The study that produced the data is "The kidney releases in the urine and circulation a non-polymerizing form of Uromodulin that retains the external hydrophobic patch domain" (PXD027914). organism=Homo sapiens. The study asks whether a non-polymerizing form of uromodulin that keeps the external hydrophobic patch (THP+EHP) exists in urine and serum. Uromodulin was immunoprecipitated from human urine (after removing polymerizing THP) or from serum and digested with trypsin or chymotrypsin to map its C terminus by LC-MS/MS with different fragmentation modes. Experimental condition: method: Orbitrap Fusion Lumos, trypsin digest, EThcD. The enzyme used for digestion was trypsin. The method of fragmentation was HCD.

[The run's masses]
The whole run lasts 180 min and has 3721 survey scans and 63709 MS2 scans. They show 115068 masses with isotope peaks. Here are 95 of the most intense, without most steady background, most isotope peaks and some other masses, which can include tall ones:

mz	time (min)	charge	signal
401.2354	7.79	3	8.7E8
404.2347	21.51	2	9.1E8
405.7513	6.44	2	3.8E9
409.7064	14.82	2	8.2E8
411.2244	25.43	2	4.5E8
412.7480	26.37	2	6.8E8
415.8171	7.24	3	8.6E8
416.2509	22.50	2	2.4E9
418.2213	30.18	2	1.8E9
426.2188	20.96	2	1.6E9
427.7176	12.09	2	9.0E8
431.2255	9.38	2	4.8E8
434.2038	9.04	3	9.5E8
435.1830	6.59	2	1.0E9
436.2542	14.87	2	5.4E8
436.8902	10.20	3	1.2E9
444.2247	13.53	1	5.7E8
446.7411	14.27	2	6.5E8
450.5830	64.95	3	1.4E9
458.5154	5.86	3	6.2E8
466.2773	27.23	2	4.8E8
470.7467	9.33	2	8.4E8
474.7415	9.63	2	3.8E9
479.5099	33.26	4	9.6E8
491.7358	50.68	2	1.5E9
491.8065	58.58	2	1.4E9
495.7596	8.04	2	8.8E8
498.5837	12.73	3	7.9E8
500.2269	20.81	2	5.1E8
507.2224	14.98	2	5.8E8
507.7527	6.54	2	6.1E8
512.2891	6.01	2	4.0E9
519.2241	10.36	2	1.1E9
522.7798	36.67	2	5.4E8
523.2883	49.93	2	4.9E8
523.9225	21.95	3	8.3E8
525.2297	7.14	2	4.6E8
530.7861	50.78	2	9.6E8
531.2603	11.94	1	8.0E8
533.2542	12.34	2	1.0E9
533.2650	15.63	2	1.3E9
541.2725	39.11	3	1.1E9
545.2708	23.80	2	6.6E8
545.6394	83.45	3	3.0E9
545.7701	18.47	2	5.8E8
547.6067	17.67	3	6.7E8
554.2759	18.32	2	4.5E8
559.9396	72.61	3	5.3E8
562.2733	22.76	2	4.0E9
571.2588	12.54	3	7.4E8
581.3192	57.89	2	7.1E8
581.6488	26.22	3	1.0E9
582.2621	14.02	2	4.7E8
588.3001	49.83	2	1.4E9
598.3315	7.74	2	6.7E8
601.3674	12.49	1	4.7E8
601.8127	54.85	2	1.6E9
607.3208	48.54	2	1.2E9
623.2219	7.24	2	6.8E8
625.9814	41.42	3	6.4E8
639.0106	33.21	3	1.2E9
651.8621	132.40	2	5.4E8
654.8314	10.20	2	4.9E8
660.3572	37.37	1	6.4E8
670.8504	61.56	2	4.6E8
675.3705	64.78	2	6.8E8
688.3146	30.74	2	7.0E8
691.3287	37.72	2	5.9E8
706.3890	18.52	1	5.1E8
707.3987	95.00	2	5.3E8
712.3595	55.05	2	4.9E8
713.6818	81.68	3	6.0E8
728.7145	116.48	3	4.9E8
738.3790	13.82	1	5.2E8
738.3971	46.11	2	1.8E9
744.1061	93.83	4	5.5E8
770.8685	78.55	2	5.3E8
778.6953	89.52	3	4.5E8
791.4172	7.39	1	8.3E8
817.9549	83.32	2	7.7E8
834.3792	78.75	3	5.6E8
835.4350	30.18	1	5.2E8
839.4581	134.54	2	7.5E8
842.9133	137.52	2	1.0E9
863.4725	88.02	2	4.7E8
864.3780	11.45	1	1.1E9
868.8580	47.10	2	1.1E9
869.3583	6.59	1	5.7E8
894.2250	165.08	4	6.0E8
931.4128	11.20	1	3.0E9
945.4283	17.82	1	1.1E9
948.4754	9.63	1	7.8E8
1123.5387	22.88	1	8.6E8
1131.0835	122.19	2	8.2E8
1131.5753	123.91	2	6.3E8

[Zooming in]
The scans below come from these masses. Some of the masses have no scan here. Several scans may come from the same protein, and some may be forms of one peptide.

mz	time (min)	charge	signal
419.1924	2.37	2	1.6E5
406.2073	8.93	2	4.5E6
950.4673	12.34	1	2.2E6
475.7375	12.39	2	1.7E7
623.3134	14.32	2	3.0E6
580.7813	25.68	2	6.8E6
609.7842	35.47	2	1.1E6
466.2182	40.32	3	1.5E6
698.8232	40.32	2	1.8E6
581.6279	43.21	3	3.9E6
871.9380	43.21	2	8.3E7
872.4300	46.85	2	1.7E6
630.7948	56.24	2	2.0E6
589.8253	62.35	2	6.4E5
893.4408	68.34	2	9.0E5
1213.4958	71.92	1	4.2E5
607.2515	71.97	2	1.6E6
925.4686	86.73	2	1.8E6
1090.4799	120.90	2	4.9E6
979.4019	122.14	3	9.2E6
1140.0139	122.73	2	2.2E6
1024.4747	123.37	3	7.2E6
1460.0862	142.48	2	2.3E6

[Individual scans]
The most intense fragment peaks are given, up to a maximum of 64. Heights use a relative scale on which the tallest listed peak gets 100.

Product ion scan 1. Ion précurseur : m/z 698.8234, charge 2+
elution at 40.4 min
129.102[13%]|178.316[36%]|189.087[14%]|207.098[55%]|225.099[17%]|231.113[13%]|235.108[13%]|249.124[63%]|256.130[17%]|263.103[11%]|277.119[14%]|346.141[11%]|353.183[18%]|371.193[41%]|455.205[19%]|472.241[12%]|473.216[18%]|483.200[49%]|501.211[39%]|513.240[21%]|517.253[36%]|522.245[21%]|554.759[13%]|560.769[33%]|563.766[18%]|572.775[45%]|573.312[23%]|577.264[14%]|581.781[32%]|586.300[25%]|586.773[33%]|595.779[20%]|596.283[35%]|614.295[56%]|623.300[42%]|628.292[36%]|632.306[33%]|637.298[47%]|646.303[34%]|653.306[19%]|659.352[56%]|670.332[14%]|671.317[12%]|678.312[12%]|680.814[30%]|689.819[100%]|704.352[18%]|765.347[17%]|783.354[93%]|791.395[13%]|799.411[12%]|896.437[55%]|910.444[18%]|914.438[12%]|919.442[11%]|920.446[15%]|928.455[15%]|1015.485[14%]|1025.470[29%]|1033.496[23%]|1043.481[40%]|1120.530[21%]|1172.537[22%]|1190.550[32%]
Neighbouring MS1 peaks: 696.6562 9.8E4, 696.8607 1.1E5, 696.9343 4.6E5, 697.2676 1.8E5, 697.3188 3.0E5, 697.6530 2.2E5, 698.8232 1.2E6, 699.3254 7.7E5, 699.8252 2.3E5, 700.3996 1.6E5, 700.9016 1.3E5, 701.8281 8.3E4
Ions assigned:
189.087  y2-H2O
207.098  y2
225.099  internal-SH
235.108  internal-FS
249.124  a2
263.103  internal-DF
277.119  b2
346.141  b3-H2O
473.216  a4
483.200  b4-H2O
501.211  b4
513.240  b9-H2O^2
517.253  y9^2
522.245  b9^2
560.769  y10^2
586.300  a5
586.773  b10-H2O^2
595.779  b10^2
596.283  b5-H2O
614.295  b5
637.298  b11-H2O^2
646.303  b11^2
653.306  b6-H2O
671.317  b6
689.819  p-H2O^2
765.347  y7-H2O
783.354  y7
799.411  b7
896.437  y8
910.444  b8-H2O
928.455  b8
1015.485  y9-H2O
1025.470  b9-H2O
1033.496  y9
1043.481  b9
1120.530  y10
1172.537  b10-H2O
1190.550  b10
Suggested sequence: EFSHLGKEDFTS
Chance of being right: 0.99
Other contenders: none
Source protein: Vitamin D-binding protein (GC, P02774)

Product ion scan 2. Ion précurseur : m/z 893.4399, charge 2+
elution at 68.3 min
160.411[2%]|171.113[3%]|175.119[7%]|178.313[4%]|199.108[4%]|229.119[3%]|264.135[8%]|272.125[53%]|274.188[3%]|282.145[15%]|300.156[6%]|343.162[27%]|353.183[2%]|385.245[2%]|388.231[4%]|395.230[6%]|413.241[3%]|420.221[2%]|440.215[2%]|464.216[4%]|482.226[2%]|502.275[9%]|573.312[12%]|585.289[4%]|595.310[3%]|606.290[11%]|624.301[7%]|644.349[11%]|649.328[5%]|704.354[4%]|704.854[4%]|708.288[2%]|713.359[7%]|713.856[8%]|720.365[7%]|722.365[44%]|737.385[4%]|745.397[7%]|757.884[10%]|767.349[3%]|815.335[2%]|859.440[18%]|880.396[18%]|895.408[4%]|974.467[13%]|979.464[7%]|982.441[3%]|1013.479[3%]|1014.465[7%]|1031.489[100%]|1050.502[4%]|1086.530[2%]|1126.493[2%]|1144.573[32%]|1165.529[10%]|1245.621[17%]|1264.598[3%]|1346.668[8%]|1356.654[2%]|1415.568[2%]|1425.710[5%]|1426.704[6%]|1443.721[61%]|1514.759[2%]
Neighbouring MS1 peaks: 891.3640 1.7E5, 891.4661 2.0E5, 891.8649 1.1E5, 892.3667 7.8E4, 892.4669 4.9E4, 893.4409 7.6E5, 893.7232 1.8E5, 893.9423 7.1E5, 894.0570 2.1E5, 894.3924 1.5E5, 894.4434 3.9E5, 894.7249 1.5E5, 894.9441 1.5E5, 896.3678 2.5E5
Ions assigned:
171.113  internal-LG
175.119  y1
199.108  internal-PT
272.125  b2
274.188  y2
282.145  internal-PTT-H2O
300.156  internal-PTT
343.162  b3
388.231  y3
413.241  internal-PTTL
440.215  b4
502.275  y4
573.312  y5
585.289  internal-PTTLGD
624.301  b6-H2O
644.349  y6
713.359  y14-H2O^2
713.856  y14-NH3^2
722.365  y14^2
737.385  b7-H2O
745.397  y7
757.884  y15^2
859.440  y8
974.467  y9
1013.479  y10-H2O
1014.465  y10-NH3
1031.489  y10
1144.573  y11
1245.621  y12
1346.668  y13
1425.710  y14-H2O
1426.704  y14-NH3
1443.721  y14
1514.759  y15
Suggested sequence: (carb)-VEAPTTLGDNTAANNVR
Chance of being right: 0.85
Other contenders: none
Source protein: Vitelline membrane outer layer protein 1 homolog (VMO1, Q7Z5L0)

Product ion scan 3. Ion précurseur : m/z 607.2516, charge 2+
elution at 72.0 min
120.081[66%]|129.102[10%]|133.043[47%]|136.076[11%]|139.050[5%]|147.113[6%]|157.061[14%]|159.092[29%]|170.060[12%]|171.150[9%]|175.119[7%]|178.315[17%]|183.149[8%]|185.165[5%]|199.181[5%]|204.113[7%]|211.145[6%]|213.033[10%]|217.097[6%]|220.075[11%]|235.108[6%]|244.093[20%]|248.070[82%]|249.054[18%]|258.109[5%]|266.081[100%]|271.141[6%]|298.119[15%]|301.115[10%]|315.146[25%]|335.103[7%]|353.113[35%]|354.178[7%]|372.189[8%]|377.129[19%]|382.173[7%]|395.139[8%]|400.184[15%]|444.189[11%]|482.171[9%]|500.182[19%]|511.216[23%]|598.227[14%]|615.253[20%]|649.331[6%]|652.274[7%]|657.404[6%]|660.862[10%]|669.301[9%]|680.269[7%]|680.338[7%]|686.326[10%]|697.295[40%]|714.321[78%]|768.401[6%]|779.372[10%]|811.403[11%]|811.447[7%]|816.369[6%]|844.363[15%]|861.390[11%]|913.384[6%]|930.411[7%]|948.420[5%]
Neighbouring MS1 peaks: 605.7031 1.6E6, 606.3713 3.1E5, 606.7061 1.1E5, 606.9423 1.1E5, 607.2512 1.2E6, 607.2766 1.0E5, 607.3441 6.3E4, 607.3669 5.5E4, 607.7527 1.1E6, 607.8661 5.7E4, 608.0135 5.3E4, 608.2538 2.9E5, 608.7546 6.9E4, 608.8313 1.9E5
Ions assigned:
120.081  F immonium
133.043  C(cam) immonium
159.092  W immonium
217.097  internal-FS-H2O
235.108  internal-FS
248.070  y2-H2O
258.109  internal-QE
266.081  y2
271.141  internal-GNV
298.119  b2-NH3
301.115  internal-EGN
315.146  b2
335.103  y3-H2O
353.113  y3
377.129  internal-FSC(cam)-H2O
395.139  internal-FSC(cam)
400.184  internal-EGNV
444.189  b3
482.171  y4-H2O
500.182  y4
598.227  b5-NH3
615.253  b5
686.326  a6
697.295  b6-NH3
714.321  b6
844.363  b7-NH3
861.390  b7
930.411  b8-H2O
948.420  b8
Suggested sequence: WQEGNVFSC(cam)S
Chance of being right: 0.99
Other contenders: none
Source protein: Immunoglobulin heavy constant gamma 4 (IGHG4, P01861)

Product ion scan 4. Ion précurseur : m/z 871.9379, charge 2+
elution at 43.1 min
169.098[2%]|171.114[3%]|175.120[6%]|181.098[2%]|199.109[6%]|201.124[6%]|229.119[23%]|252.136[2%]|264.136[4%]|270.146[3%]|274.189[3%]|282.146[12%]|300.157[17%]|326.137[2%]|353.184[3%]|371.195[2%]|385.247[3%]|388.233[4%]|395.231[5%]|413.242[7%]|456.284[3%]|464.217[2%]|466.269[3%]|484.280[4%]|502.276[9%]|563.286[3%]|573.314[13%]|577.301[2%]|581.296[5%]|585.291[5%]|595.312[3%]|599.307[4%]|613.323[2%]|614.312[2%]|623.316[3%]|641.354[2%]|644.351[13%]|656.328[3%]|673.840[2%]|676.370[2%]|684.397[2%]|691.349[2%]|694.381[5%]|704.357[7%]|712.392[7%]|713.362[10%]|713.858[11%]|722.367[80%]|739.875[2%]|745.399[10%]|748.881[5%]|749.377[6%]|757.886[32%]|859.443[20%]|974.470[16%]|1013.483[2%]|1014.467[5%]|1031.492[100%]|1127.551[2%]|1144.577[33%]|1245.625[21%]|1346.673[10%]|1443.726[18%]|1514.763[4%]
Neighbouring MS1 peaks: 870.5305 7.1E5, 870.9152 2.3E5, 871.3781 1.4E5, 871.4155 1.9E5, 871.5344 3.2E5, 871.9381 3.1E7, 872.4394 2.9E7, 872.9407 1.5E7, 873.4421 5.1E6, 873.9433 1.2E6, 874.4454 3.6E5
Against scan 2, the neutral mass is about 43.00 Da lighter. The peaks in common include that scan's y10, y11, y12, y13, y14, y14^2, y15 and y15^2. Shifted by that mass: that scan's b2 to 229.119, b3 to 300.157.
Ions assigned:
169.098  internal-AP
171.114  internal-LG
175.120  y1
181.098  internal-PT-H2O
199.109  internal-PT
201.124  a2
229.119  b2
252.136  internal-APT-H2O
270.146  internal-APT
274.189  y2
282.146  b3-H2O
300.157  b3
371.195  internal-APTT
388.233  y3
413.242  internal-PTTL
502.276  y4
573.314  y5
581.296  b6-H2O
585.291  internal-PTTLGD
599.307  b6
614.312  y12-H2O^2
623.316  y12^2
644.351  y6
673.840  y13^2
684.397  a7
694.381  b7-H2O
712.392  b7
713.362  y14-H2O^2
713.858  y14-NH3^2
722.367  y14^2
745.399  y7
748.881  y15-H2O^2
749.377  y15-NH3^2
757.886  y15^2
859.443  y8
974.470  y9
1013.483  y10-H2O
1014.467  y10-NH3
1031.492  y10
1127.551  y11-NH3
1144.577  y11
1245.625  y12
1346.673  y13
1443.726  y14
1514.763  y15
Suggested sequence: VEAPTTLGDNTAANNVR
Chance of being right: 0.99
Other contenders: none
Source protein: Vitelline membrane outer layer protein 1 homolog (VMO1, Q7Z5L0)

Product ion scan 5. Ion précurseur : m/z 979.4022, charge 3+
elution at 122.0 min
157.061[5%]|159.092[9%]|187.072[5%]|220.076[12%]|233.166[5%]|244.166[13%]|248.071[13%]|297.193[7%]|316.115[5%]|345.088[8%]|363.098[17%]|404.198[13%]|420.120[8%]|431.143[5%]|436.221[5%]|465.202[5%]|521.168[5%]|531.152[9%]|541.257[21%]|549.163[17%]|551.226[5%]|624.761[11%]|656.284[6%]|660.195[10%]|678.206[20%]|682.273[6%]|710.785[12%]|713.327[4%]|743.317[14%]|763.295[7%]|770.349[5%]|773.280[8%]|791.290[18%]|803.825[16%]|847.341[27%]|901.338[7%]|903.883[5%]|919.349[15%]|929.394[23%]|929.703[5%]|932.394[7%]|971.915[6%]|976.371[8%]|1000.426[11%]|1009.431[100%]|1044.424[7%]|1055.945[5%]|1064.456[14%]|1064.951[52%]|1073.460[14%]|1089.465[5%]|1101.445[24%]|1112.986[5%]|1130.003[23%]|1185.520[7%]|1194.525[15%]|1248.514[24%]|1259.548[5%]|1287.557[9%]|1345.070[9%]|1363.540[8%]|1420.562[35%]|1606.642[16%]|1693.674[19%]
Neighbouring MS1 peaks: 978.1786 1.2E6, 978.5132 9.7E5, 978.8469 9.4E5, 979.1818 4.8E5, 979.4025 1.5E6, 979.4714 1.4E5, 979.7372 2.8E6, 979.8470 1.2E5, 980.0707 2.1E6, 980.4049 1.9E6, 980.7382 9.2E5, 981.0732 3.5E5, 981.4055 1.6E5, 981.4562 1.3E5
Ions assigned:
159.092  W immonium
187.072  internal-GE
220.076  a2
244.166  y2
248.071  b2
316.115  internal-GEE
345.088  b3-H2O
363.098  b3
404.198  y3
420.120  b4
431.143  internal-DGEE
465.202  y7^2
521.168  a5
531.152  b5-H2O
541.257  y4
549.163  b5
551.226  y9^2
624.761  y10^2
656.284  y5
660.195  b6-H2O
678.206  b6
682.273  y11^2
710.785  y12^2
743.317  y6
763.295  a7
773.280  b7-H2O
791.290  b7
803.825  y13^2
847.341  y14^2
901.338  b8-H2O
903.883  y15^2
919.349  b8
929.394  y7
932.394  y16^2
971.915  y17-H2O^2
976.371  b9
1000.426  y18-H2O^2
1009.431  y18^2
1044.424  y8
1064.456  y19-H2O^2
1064.951  y19-NH3^2
1073.460  y19^2
1101.445  y9
1130.003  y20^2
1185.520  y21-H2O^2
1194.525  y21^2
1248.514  y10
1287.557  y23^2
1345.070  y24^2
1363.540  y11
1420.562  y12
1606.642  y13
1693.674  y14
Suggested sequence: C(cam)SDGEELQGPGLSWGDFGDWSDHC(cam)PK
Chance of being right: 0.99
Other contenders: none
Source protein: Vitelline membrane outer layer protein 1 homolog (VMO1, Q7Z5L0)

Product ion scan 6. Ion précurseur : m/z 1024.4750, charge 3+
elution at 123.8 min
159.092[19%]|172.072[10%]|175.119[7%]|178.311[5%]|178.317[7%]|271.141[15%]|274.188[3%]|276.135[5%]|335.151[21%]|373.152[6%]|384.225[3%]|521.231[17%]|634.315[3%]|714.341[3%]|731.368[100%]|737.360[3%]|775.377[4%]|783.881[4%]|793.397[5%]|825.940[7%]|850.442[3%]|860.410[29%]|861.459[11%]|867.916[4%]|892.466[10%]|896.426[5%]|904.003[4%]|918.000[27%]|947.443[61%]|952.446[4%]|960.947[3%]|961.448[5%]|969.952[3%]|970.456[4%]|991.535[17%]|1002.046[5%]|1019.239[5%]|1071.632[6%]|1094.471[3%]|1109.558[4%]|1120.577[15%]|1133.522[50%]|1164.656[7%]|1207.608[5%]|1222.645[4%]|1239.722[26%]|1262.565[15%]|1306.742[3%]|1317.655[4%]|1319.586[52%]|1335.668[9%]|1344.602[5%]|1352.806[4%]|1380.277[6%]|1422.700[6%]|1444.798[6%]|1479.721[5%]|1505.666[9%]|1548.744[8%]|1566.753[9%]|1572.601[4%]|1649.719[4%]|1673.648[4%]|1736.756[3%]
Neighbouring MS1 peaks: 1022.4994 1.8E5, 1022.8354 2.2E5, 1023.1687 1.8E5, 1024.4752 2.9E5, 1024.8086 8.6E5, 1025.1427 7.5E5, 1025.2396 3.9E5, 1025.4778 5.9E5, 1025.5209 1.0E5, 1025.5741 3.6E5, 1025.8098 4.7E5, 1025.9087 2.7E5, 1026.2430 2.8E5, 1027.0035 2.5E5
Ions assigned:
159.092  W immonium
172.072  b2
175.119  y1
271.141  b3
335.151  y2
373.152  internal-WGE
384.225  b4
521.231  y3
634.315  y4
714.341  y5-NH3
731.368  y5
783.881  b16^2
793.397  b8
860.410  y6
867.916  b17-H2O^2
892.466  b9
896.426  b18-H2O^2
947.443  y7
960.947  b19-H2O^2
961.448  b19-NH3^2
969.952  b19^2
970.456  b19^2 13C
991.535  b10
1120.577  b11
1133.522  y8
1207.608  b12
1262.565  y9
1317.655  b13-H2O
1319.586  y10
1335.668  b13
1344.602  y23^2
1422.700  b14
1479.721  b15
1505.666  y11
1548.744  b16-H2O
1566.753  b16
1649.719  y13
1736.756  y14
Suggested sequence: GNVLGNTHVVESQSGSWGEWSEPLWC(cam)R
Chance of being right: 0.99
Other contenders: none
Source protein: Vitelline membrane outer layer protein 1 homolog (VMO1, Q7Z5L0)

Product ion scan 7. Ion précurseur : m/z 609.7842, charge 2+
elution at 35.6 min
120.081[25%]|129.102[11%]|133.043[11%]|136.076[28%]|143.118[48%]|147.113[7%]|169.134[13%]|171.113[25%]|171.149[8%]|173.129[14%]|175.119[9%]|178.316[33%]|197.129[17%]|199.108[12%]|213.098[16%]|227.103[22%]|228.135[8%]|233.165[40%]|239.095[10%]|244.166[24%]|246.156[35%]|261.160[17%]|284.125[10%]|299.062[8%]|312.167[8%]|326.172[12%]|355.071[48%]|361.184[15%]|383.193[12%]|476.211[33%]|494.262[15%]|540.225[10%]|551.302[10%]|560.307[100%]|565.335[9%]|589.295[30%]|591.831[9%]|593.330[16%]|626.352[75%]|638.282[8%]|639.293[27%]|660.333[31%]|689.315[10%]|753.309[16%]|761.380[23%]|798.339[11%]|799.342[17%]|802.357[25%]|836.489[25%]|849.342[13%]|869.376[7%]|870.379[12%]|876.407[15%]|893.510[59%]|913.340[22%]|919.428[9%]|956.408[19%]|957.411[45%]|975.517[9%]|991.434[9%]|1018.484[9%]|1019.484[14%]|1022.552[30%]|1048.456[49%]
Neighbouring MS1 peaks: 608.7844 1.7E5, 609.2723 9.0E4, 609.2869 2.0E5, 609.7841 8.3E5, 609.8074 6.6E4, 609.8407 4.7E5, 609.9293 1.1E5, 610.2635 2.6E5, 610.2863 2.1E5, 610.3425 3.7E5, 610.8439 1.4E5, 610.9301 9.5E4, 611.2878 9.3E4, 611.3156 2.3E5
Ions assigned:
143.118  a2
171.113  b2
175.119  y1
228.135  b3
246.156  y2
361.184  y3
476.211  y4
589.295  y5
660.333  y6
761.380  y7
876.407  y8
991.434  y9
1048.456  y10
Suggested sequence: GLGDDTALN(deam)DAR
Chance of being right: 0.99
Other contenders: none
Source protein: Vitelline membrane outer layer protein 1 homolog (VMO1, Q7Z5L0)

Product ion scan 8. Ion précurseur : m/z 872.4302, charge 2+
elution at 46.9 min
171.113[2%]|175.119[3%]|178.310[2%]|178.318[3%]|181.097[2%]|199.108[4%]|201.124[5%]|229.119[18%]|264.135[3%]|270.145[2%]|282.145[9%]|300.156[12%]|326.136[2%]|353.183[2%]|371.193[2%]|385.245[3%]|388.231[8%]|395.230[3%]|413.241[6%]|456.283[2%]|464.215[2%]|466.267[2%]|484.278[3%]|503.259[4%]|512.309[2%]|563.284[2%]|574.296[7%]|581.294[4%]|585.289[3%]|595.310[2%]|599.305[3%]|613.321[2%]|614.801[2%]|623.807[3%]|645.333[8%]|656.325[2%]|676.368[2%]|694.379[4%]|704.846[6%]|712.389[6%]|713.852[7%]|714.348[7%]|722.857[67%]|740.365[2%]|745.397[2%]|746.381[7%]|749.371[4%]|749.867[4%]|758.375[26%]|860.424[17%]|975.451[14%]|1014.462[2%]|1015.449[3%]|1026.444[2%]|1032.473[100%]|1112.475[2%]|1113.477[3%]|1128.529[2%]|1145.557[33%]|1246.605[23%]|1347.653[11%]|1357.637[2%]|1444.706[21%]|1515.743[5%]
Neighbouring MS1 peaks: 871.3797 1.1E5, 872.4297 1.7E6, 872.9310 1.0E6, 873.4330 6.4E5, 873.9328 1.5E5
Against scan 4, this peptide measures about 0.98 Da heavier. The peaks in common include scan 4's b2, b3, b6, b7, y1 and y3. Shifted by that mass: that scan's y4 to 503.259, y5 to 574.296, y6 to 645.333, y7 to 746.381, y8 to 860.424.
Ions assigned:
171.113  internal-LG
175.119  y1
181.097  internal-PT-H2O
199.108  internal-PT
201.124  a2
229.119  b2
270.145  internal-APT
282.145  b3-H2O
300.156  b3
371.193  internal-APTT
388.231  y3
413.241  internal-PTTL
503.259  y4
574.296  y5
581.294  b6-H2O
585.289  internal-PTTLGD
599.305  b6
614.801  y12-H2O^2
623.807  y12^2
645.333  y6
694.379  b7-H2O
712.389  b7
713.852  y14-H2O^2
714.348  y14-NH3^2
722.857  y14^2
746.381  y7
749.371  y15-H2O^2
749.867  y15-NH3^2
758.375  y15^2
860.424  y8
975.451  y9
1014.462  y10-H2O
1015.449  y10-NH3
1032.473  y10
1128.529  y11-NH3
1145.557  y11
1246.605  y12
1347.653  y13
1444.706  y14
1515.743  y15
Suggested sequence: VEAPTTLGDNTAAN(deam)NVR
Chance of being right: 0.98
Other contenders: none
Source protein: Vitelline membrane outer layer protein 1 homolog (VMO1, Q7Z5L0)

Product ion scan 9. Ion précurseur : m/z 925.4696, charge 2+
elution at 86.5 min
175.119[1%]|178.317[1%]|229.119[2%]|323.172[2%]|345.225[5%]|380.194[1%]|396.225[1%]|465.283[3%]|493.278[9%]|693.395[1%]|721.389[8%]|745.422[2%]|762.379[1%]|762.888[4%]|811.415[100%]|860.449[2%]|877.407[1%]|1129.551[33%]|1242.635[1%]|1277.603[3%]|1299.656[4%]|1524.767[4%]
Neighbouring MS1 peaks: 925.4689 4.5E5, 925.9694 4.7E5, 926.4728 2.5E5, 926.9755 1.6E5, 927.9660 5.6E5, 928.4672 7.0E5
Ions assigned:
175.119  y1
229.119  b2
323.172  internal-PPQ
345.225  y3
380.194  internal-PPQG
396.225  internal-PQGI
493.278  internal-PPQGI
693.395  a7
721.389  b7
745.422  y7
762.888  y15^2
811.415  y16^2
860.449  y8
1129.551  y11
1242.635  y12
1277.603  b13
1299.656  y13
1524.767  y15
Suggested sequence: VEPPQGIPGDDTALN(deam)GIR
Chance of being right: 0.98
Other contenders: none
Source protein: Vitelline membrane outer layer protein 1 homolog (VMO1, Q7Z5L0)

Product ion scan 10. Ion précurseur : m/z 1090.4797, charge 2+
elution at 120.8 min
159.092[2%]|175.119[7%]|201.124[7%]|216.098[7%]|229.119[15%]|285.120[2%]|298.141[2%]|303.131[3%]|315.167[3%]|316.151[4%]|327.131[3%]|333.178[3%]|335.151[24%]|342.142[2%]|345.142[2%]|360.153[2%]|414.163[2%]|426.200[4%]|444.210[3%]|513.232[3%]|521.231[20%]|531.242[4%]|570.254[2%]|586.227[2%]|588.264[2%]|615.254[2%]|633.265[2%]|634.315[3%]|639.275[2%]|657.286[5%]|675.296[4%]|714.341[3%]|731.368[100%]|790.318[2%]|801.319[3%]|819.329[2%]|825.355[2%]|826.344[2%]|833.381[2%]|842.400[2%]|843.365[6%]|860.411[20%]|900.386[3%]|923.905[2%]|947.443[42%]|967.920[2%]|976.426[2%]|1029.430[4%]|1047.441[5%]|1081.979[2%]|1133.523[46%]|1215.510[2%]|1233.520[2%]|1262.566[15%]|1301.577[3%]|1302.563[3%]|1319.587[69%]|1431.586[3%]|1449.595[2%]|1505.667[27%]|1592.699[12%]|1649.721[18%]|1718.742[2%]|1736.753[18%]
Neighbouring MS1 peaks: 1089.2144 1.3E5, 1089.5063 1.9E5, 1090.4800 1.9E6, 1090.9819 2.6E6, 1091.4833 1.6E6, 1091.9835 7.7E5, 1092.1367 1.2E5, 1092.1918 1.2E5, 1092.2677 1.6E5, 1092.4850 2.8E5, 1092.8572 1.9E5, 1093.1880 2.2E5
Compared with scan 6, this peptide measures about 891.46 Da lighter. Shared peaks include that scan's y6, y7, y8, y9, y10, y11, y13 and y14. Shifted by that mass: scan 6's b11 to 229.119 (b2 here), b12 to 316.151 (b3 here), b13 to 444.210 (b4 here), b14 to 531.242 (b5 here), b15 to 588.264 (b6 here).
Ions assigned:
159.092  W immonium
175.119  y1
201.124  a2
216.098  internal-SQ
229.119  b2
285.120  internal-SQS-H2O
298.141  b3-H2O
303.131  internal-SQS
316.151  b3
327.131  internal-ESQ-H2O
335.151  y2
345.142  internal-ESQ
360.153  internal-SQSG
426.200  b4-H2O
444.210  b4
513.232  b5-H2O
521.231  y3
531.242  b5
570.254  b6-H2O
588.264  b6
634.315  y4
657.286  b7-H2O
675.296  b7
714.341  y5-NH3
731.368  y5
842.400  y6-H2O
843.365  b8-H2O
860.411  y6
900.386  b9-H2O
923.905  y15-H2O^2
947.443  y7
967.920  y16-NH3^2
976.426  y16^2
1029.430  b10-H2O
1047.441  b10
1133.523  y8
1215.510  b11-H2O
1233.520  b11
1262.566  y9
1301.577  y10-H2O
1319.587  y10
1431.586  b13-H2O
1449.595  b13
1505.667  y11
1592.699  y12
1649.721  y13
1718.742  y14-H2O
1736.753  y14
Suggested sequence: VESQSGSWGEWSEPLWC(cam)R
Chance of being right: 0.99
Other contenders: none
Source protein: Vitelline membrane outer layer protein 1 homolog (VMO1, Q7Z5L0)

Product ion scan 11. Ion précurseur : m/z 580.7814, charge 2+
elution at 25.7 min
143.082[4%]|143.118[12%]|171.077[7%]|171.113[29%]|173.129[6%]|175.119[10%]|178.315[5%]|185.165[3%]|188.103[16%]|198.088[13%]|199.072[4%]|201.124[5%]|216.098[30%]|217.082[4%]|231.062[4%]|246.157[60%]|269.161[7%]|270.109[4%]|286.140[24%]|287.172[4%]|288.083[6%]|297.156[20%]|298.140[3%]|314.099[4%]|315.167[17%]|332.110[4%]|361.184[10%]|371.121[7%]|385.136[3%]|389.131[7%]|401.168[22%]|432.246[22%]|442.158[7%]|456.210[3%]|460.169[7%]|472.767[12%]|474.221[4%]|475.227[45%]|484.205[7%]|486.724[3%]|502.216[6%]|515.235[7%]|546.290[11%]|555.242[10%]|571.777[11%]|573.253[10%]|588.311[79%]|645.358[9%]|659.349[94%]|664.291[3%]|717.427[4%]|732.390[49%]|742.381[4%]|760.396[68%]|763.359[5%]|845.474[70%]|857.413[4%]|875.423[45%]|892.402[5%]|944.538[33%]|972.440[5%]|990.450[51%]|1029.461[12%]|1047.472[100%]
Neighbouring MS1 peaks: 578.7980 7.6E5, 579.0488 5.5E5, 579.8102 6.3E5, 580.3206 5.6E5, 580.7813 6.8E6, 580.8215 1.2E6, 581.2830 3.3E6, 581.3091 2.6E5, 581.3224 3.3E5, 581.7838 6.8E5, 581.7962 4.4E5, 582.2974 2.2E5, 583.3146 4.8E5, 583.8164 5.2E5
Relative to scan 7, this peptide measures about 58.01 Da lighter. Recurring here: scan 7's y1, y2 and y3. Shifted by that mass: scan 7's y10 to 990.450 (y9 here).
Ions assigned:
143.118  a2
171.113  b2
175.119  y1
199.072  internal-DT-H2O
217.082  internal-DT
231.062  internal-DD
246.157  y2
286.140  b3
288.083  internal-GDD
314.099  internal-DDT-H2O
332.110  internal-DDT
361.184  y3
389.131  internal-GDDT
401.168  b4
474.221  a5
475.227  y4
484.205  b5-H2O
486.724  y9-H2O^2
502.216  b5
515.235  y10-H2O^2
555.242  b6-H2O
571.777  p-H2O^2
573.253  b6
588.311  y5
659.349  y6
742.381  y7-H2O
760.396  y7
857.413  y8-H2O
875.423  y8
972.440  y9-H2O
990.450  y9
1029.461  y10-H2O
1047.472  y10
Suggested sequence: LGDDTALNDAR
Chance of being right: 0.99
Other contenders: none
Source protein: Vitelline membrane outer layer protein 1 homolog (VMO1, Q7Z5L0)

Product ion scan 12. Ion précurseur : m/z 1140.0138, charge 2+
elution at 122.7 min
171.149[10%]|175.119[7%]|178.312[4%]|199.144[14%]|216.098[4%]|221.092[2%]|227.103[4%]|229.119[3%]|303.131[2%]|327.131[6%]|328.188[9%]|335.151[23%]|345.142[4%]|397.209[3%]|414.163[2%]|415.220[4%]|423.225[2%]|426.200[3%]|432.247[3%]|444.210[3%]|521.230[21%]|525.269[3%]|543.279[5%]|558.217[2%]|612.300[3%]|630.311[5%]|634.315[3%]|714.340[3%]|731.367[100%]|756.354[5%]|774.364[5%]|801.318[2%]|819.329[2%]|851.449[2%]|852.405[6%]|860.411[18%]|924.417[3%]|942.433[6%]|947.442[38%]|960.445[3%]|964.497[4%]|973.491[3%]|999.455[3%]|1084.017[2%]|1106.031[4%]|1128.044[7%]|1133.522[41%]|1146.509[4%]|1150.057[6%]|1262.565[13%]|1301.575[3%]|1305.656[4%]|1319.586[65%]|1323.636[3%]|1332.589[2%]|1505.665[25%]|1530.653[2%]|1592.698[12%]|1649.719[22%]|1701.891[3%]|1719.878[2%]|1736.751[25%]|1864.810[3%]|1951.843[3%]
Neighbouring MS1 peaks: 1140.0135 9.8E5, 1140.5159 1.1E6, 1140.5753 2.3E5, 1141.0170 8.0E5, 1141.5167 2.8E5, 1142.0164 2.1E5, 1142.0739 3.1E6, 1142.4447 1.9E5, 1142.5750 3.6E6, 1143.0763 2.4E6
Against scan 10, this peptide measures about 99.07 Da heavier. Shared peaks include scan 10's y7, y8, y9, y10, y11, y12, y13 and y14. Moved by the same mass: scan 10's b2 to 328.188 (b3 here), b3 to 415.220 (b4 here), b4 to 543.279 (b5 here), b5 to 630.311 (b6 here), b7 to 774.364 (b8 here).
Ions assigned:
171.149  a2
175.119  y1
199.144  b2
216.098  internal-SQ
227.103  internal-EP
229.119  internal-VE
303.131  internal-SQS
327.131  internal-ESQ-H2O
328.188  b3
335.151  y2
345.142  internal-ESQ
397.209  b4-H2O
415.220  b4
444.210  internal-VESQ
521.230  y3
525.269  b5-H2O
543.279  b5
612.300  b6-H2O
630.311  b6
634.315  y4
714.340  y5-NH3
731.367  y5
756.354  b8-H2O
774.364  b8
860.411  y6
942.433  b9-H2O
947.442  y7
960.445  b9
999.455  b10-H2O
1133.522  y8
1146.509  b11
1262.565  y9
1301.575  y10-H2O
1319.586  y10
1332.589  b12
1505.665  y11
1530.653  b14-H2O
1592.698  y12
1649.719  y13
1736.751  y14
1864.810  y15
1951.843  y16
Suggested sequence: VVESQSGSWGEWSEPLWC(cam)R
Chance of being right: 0.99
Other contenders: none
Source protein: Vitelline membrane outer layer protein 1 homolog (VMO1, Q7Z5L0)

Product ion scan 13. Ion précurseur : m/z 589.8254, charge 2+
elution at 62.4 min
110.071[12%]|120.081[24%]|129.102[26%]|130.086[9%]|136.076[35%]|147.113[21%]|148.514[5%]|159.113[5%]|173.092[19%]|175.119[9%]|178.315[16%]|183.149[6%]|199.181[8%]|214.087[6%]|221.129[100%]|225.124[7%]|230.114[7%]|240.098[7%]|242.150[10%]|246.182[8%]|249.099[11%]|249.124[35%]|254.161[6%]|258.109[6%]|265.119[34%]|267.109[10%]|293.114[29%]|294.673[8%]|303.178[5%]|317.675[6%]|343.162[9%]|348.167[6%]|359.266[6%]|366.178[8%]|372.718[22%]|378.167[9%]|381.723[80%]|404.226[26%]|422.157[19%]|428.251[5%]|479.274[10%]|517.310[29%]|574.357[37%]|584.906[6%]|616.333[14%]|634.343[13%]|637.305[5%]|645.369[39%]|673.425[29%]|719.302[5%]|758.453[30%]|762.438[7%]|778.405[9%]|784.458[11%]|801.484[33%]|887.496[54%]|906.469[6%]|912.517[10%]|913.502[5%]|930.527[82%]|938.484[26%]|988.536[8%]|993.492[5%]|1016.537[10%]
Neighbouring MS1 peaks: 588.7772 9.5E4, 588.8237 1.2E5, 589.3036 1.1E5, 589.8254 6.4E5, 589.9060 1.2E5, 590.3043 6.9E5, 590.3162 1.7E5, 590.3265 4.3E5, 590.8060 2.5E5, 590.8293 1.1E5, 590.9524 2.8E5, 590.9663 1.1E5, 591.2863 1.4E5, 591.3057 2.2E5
Ions assigned:
120.081  F immonium
129.102  y1-H2O
130.086  y1-NH3
147.113  y1
221.129  a2
246.182  y2
249.124  b2
359.266  y3
378.167  b3
428.251  internal-VSQL
574.357  y5
673.425  y6
784.458  y7-NH3
801.484  y7
912.517  y8-H2O
913.502  y8-NH3
930.527  y8
Suggested sequence: TFEQVSQLVK
Chance of being right: 0.99
Other contenders: none
Source protein: Vitamin D-binding protein (GC, P02774)

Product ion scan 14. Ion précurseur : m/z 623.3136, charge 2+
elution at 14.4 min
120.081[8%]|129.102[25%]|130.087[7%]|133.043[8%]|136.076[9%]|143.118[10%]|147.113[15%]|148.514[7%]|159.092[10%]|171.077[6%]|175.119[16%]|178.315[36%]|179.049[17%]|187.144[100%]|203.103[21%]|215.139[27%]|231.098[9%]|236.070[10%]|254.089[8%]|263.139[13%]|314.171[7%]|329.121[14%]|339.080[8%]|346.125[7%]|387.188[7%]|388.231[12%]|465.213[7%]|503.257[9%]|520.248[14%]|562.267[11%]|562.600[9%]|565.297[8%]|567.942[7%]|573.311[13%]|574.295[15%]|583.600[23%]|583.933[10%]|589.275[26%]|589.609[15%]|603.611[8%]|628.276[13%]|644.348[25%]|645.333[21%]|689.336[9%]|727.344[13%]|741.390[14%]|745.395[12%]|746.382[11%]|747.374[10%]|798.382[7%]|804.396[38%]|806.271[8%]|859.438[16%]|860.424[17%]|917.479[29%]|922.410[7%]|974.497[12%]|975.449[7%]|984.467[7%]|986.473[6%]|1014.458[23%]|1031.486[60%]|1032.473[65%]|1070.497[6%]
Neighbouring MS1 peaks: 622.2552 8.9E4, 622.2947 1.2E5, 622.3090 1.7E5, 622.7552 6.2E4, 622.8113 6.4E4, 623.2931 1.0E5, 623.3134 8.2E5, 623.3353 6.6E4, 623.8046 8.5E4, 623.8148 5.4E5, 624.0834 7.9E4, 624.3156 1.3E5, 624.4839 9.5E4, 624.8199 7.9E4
Against scan 4, this peptide measures about 497.25 Da lighter. Shared peaks include that scan's y1, y3, y5, y6, y7, y8 and y10. Shifted by that mass: that scan's b7 to 215.139 (b2 here).
Ions assigned:
175.119  y1
187.144  a2
215.139  b2
387.188  b4
388.231  y3
573.311  y5
644.348  y6
745.395  y7
859.438  y8
1014.458  y10-NH3
1031.486  y10
Suggested sequence: TLGDNTAANNVR
Chance of being right: 0.99
Other contenders: none
Source protein: Vitelline membrane outer layer protein 1 homolog (VMO1, Q7Z5L0)

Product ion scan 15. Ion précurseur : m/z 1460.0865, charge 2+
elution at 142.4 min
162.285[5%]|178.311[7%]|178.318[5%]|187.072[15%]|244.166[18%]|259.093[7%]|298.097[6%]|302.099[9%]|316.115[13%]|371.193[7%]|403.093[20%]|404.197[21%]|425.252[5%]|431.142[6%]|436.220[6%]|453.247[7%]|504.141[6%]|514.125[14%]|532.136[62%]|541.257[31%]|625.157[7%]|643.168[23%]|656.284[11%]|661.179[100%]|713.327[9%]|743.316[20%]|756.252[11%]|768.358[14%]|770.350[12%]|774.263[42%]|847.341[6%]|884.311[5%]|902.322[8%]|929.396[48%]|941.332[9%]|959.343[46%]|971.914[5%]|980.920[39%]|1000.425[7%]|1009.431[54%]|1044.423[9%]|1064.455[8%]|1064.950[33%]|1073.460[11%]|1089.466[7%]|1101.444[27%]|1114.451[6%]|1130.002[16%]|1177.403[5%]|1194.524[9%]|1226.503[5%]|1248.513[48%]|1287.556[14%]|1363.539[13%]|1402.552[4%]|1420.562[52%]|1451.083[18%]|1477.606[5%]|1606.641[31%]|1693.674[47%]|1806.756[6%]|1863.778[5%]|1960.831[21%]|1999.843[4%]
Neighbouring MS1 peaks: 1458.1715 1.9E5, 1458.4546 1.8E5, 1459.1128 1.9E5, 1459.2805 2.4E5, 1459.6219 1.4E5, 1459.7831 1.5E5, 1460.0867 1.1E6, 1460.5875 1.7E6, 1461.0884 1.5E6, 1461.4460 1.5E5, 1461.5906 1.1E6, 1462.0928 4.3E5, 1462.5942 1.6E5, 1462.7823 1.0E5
Relative to scan 5, this peptide measures about 17.03 Da lighter. Recurring here: that scan's y13, y14, y14^2, y18^2, y19^2, y20^2, y21^2 and y23^2. Moved by the same mass: that scan's b4 to 403.093, b5 to 532.136, b6 to 661.179, b7 to 774.263, b8 to 902.322.
Ions assigned:
187.072  internal-GE
244.166  y2
259.093  internal-EE
298.097  internal-HC(cam)
302.099  internal-DGE
316.115  internal-GEE
371.193  internal-ELQ
403.093  b4
404.197  y3
431.142  internal-DGEE
504.141  a5
514.125  b5-H2O
532.136  b5
541.257  y4
643.168  b6-H2O
656.284  y5
661.179  b6
743.316  y6
756.252  b7-H2O
774.263  b7
847.341  y14^2
884.311  b8-H2O
902.322  b8
929.396  y7
941.332  b9-H2O
959.343  b9
971.914  y17-H2O^2
980.920  y17^2
1000.425  y18-H2O^2
1009.431  y18^2
1044.423  y8
1064.455  y19-H2O^2
1064.950  y19-NH3^2
1073.460  y19^2
1101.444  y9
1130.002  y20^2
1194.524  y21^2
1226.503  b12
1248.513  y10
1287.556  y23^2
1363.539  y11
1402.552  y12-H2O
1420.562  y12
1451.083  p-H2O^2
1606.641  y13
1693.674  y14
1806.756  y15
1863.778  y16
1960.831  y17
1999.843  y18-H2O
Suggested sequence: C(pyrocam)SDGEELQGPGLSWGDFGDWSDHC(cam)PK
Chance of being right: 0.70
Other contenders: none
Source protein: Vitelline membrane outer layer protein 1 homolog (VMO1, Q7Z5L0), if the peptide is right

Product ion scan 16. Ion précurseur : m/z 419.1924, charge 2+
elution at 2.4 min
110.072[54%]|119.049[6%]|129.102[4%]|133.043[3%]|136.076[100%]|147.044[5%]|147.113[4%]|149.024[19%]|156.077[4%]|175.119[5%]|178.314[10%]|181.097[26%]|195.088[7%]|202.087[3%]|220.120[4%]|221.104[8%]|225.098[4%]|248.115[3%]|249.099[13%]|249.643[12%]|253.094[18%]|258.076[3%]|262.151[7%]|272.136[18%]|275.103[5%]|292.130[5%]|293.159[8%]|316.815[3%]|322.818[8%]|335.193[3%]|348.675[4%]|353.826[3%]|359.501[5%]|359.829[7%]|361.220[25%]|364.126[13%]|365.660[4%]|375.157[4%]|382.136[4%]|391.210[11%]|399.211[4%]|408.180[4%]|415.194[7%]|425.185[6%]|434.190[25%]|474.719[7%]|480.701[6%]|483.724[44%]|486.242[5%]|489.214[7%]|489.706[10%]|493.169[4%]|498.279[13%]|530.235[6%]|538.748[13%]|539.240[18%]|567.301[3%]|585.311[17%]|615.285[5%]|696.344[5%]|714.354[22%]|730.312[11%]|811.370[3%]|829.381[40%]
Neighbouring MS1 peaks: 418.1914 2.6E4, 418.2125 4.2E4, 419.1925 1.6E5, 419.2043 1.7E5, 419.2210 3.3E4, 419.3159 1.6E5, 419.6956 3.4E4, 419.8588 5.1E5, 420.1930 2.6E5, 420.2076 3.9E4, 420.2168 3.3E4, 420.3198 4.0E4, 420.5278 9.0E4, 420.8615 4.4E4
Ions assigned: none made
Suggested sequence: no confident match

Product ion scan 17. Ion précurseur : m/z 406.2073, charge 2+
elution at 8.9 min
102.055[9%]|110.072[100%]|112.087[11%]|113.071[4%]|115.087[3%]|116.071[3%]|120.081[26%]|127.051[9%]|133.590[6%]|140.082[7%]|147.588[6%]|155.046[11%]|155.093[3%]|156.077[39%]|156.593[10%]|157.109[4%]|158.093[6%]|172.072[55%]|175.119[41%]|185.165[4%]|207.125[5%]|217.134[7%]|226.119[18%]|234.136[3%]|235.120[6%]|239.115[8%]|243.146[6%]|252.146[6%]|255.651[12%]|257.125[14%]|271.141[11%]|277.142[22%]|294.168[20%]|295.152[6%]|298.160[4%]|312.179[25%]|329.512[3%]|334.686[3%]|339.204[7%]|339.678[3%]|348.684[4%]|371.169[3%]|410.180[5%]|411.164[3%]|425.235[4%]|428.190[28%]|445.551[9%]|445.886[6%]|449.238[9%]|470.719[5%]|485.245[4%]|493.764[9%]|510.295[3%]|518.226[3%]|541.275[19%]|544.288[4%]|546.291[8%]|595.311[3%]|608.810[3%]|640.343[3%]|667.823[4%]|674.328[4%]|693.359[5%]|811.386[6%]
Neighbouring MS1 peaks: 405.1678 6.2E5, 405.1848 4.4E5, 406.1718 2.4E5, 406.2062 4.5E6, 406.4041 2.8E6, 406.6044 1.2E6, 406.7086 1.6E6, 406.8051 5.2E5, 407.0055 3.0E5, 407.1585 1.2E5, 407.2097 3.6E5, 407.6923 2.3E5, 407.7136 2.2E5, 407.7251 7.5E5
Ions assigned:
110.072  H immonium
155.046  b2-NH3
156.077  y1
172.072  b2
239.115  y2-H2O
243.146  a3
257.125  y2
271.141  b3
371.169  y3
410.180  y4-H2O
411.164  y4-NH3
428.190  y4
541.275  y5
640.343  y6
Suggested sequence: GNVLGNTH
Chance of being right: 0.99
Other contenders: none
Source protein: Vitelline membrane outer layer protein 1 homolog (VMO1, Q7Z5L0)

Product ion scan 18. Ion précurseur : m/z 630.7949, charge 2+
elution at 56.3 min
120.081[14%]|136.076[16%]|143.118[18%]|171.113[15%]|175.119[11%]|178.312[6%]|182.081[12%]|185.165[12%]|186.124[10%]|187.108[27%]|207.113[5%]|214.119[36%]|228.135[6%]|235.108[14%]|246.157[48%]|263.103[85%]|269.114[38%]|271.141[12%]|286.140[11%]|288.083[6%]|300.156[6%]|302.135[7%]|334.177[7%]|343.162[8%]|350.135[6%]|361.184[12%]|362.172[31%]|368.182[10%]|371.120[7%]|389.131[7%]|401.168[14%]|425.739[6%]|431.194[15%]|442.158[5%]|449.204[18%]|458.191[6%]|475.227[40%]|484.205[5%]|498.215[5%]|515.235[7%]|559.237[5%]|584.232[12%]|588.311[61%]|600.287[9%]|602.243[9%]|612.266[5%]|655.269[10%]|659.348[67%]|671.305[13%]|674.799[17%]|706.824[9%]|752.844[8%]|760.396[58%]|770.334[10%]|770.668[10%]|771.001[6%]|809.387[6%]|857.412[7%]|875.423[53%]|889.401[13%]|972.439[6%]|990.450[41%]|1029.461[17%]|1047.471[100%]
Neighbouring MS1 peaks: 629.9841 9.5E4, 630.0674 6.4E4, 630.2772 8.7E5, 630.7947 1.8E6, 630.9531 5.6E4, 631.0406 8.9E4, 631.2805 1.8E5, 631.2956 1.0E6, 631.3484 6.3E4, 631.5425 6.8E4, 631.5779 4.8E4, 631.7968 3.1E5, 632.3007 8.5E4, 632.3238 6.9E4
Against scan 7, the neutral mass is about 42.02 Da heavier. Shared peaks include scan 7's y1, y2 and y3.
Ions assigned:
143.118  internal-LG-CO
171.113  internal-LG
175.119  y1
186.124  a2
214.119  b2
228.135  internal-LN
246.157  y2
271.141  b3
286.140  internal-LGD
288.083  internal-GDD
343.162  internal-LND
361.184  y3
389.131  internal-GDDT
401.168  internal-LGDD
475.227  y4
515.235  y10-H2O^2
584.232  b6-H2O
588.311  y5
602.243  b6
655.269  b7-H2O
659.348  y6
760.396  y7
857.412  y8-H2O
875.423  y8
972.439  y9-H2O
990.450  y9
1029.461  y10-H2O
1047.471  y10
Suggested sequence: (carb)-GLGDDTALNDAR
Chance of being right: 0.85
Other contenders: none
Source protein: Vitelline membrane outer layer protein 1 homolog (VMO1, Q7Z5L0)

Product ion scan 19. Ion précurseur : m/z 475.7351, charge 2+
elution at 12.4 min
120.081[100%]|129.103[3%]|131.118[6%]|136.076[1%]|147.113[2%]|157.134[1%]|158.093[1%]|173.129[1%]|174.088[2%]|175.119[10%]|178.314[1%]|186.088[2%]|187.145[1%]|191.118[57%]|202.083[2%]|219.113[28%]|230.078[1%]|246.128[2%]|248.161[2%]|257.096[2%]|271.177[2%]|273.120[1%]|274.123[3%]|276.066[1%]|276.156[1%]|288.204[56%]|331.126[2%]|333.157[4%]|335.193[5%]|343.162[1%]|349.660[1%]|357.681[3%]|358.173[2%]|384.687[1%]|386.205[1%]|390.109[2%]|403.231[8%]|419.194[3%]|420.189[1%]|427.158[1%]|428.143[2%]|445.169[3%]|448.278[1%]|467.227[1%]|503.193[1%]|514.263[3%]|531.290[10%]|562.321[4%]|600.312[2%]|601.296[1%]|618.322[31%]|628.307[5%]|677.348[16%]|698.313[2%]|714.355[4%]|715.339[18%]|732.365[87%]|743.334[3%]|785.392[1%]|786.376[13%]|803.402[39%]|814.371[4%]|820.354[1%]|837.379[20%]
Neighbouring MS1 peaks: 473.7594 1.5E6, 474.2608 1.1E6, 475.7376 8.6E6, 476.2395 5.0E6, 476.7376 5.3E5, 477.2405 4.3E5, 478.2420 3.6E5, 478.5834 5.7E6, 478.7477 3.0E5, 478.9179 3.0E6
Ions assigned:
129.103  y1-H2O
147.113  y1
246.128  a2
248.161  y2
274.123  b2
335.193  y3
419.194  y7^2
448.278  y4
467.227  p-NH3^2
503.193  b4
562.321  y5
677.348  y6
820.354  y7-NH3
837.379  y7
Suggested sequence: LC(cam)DNLSTK
Chance of being right: 0.90
Other contenders: none
Source protein: Vitamin D-binding protein (GC, P02774)

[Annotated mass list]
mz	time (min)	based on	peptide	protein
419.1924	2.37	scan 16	unassigned	-
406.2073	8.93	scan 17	GNVLGNTH	VMO1
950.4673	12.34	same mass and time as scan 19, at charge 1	LC(cam)DNLSTK	GC
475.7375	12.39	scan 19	LC(cam)DNLSTK	GC
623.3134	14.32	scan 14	TLGDNTAANNVR	VMO1
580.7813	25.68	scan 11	LGDDTALNDAR	VMO1
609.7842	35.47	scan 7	GLGDDTALN(deam)DAR	VMO1
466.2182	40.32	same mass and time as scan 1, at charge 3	EFSHLGKEDFTS	GC
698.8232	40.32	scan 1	EFSHLGKEDFTS	GC
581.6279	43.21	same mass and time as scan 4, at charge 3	VEAPTTLGDNTAANNVR	VMO1
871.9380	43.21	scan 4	VEAPTTLGDNTAANNVR	VMO1
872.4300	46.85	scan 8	VEAPTTLGDNTAAN(deam)NVR	VMO1
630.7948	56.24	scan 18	(carb)-GLGDDTALNDAR	VMO1
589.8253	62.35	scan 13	TFEQVSQLVK	GC
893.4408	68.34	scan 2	(carb)-VEAPTTLGDNTAANNVR	VMO1
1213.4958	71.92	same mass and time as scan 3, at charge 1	WQEGNVFSC(cam)S	IGHG4
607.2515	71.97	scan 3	WQEGNVFSC(cam)S	IGHG4
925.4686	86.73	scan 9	VEPPQGIPGDDTALN(deam)GIR	VMO1
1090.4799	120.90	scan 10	VESQSGSWGEWSEPLWC(cam)R	VMO1
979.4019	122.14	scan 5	C(cam)SDGEELQGPGLSWGDFGDWSDHC(cam)PK	VMO1
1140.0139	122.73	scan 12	VVESQSGSWGEWSEPLWC(cam)R	VMO1
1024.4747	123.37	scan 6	GNVLGNTHVVESQSGSWGEWSEPLWC(cam)R	VMO1
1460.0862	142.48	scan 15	C(pyrocam)SDGEELQGPGLSWGDFGDWSDHC(cam)PK (uncertain)	VMO1, if the peptide is right

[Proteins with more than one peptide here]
- Scans 1, 13 and 19: 3 peptides of Vitamin D-binding protein (GC, P02774). These scans cover residues 31-42, 56-65 and 285-292 of its 474 residues.
- Scans 2, 4, 5, 6, 7, 8, 9, 10, 11, 12, 14, 17 and 18: 10 peptides of Vitelline membrane outer layer protein 1 homolog (VMO1, Q7Z5L0). These scans cover residues 66-83, 89-115, 127-143, 146-171 and 185-196 of its 202 residues. Scan 15 may belong here too.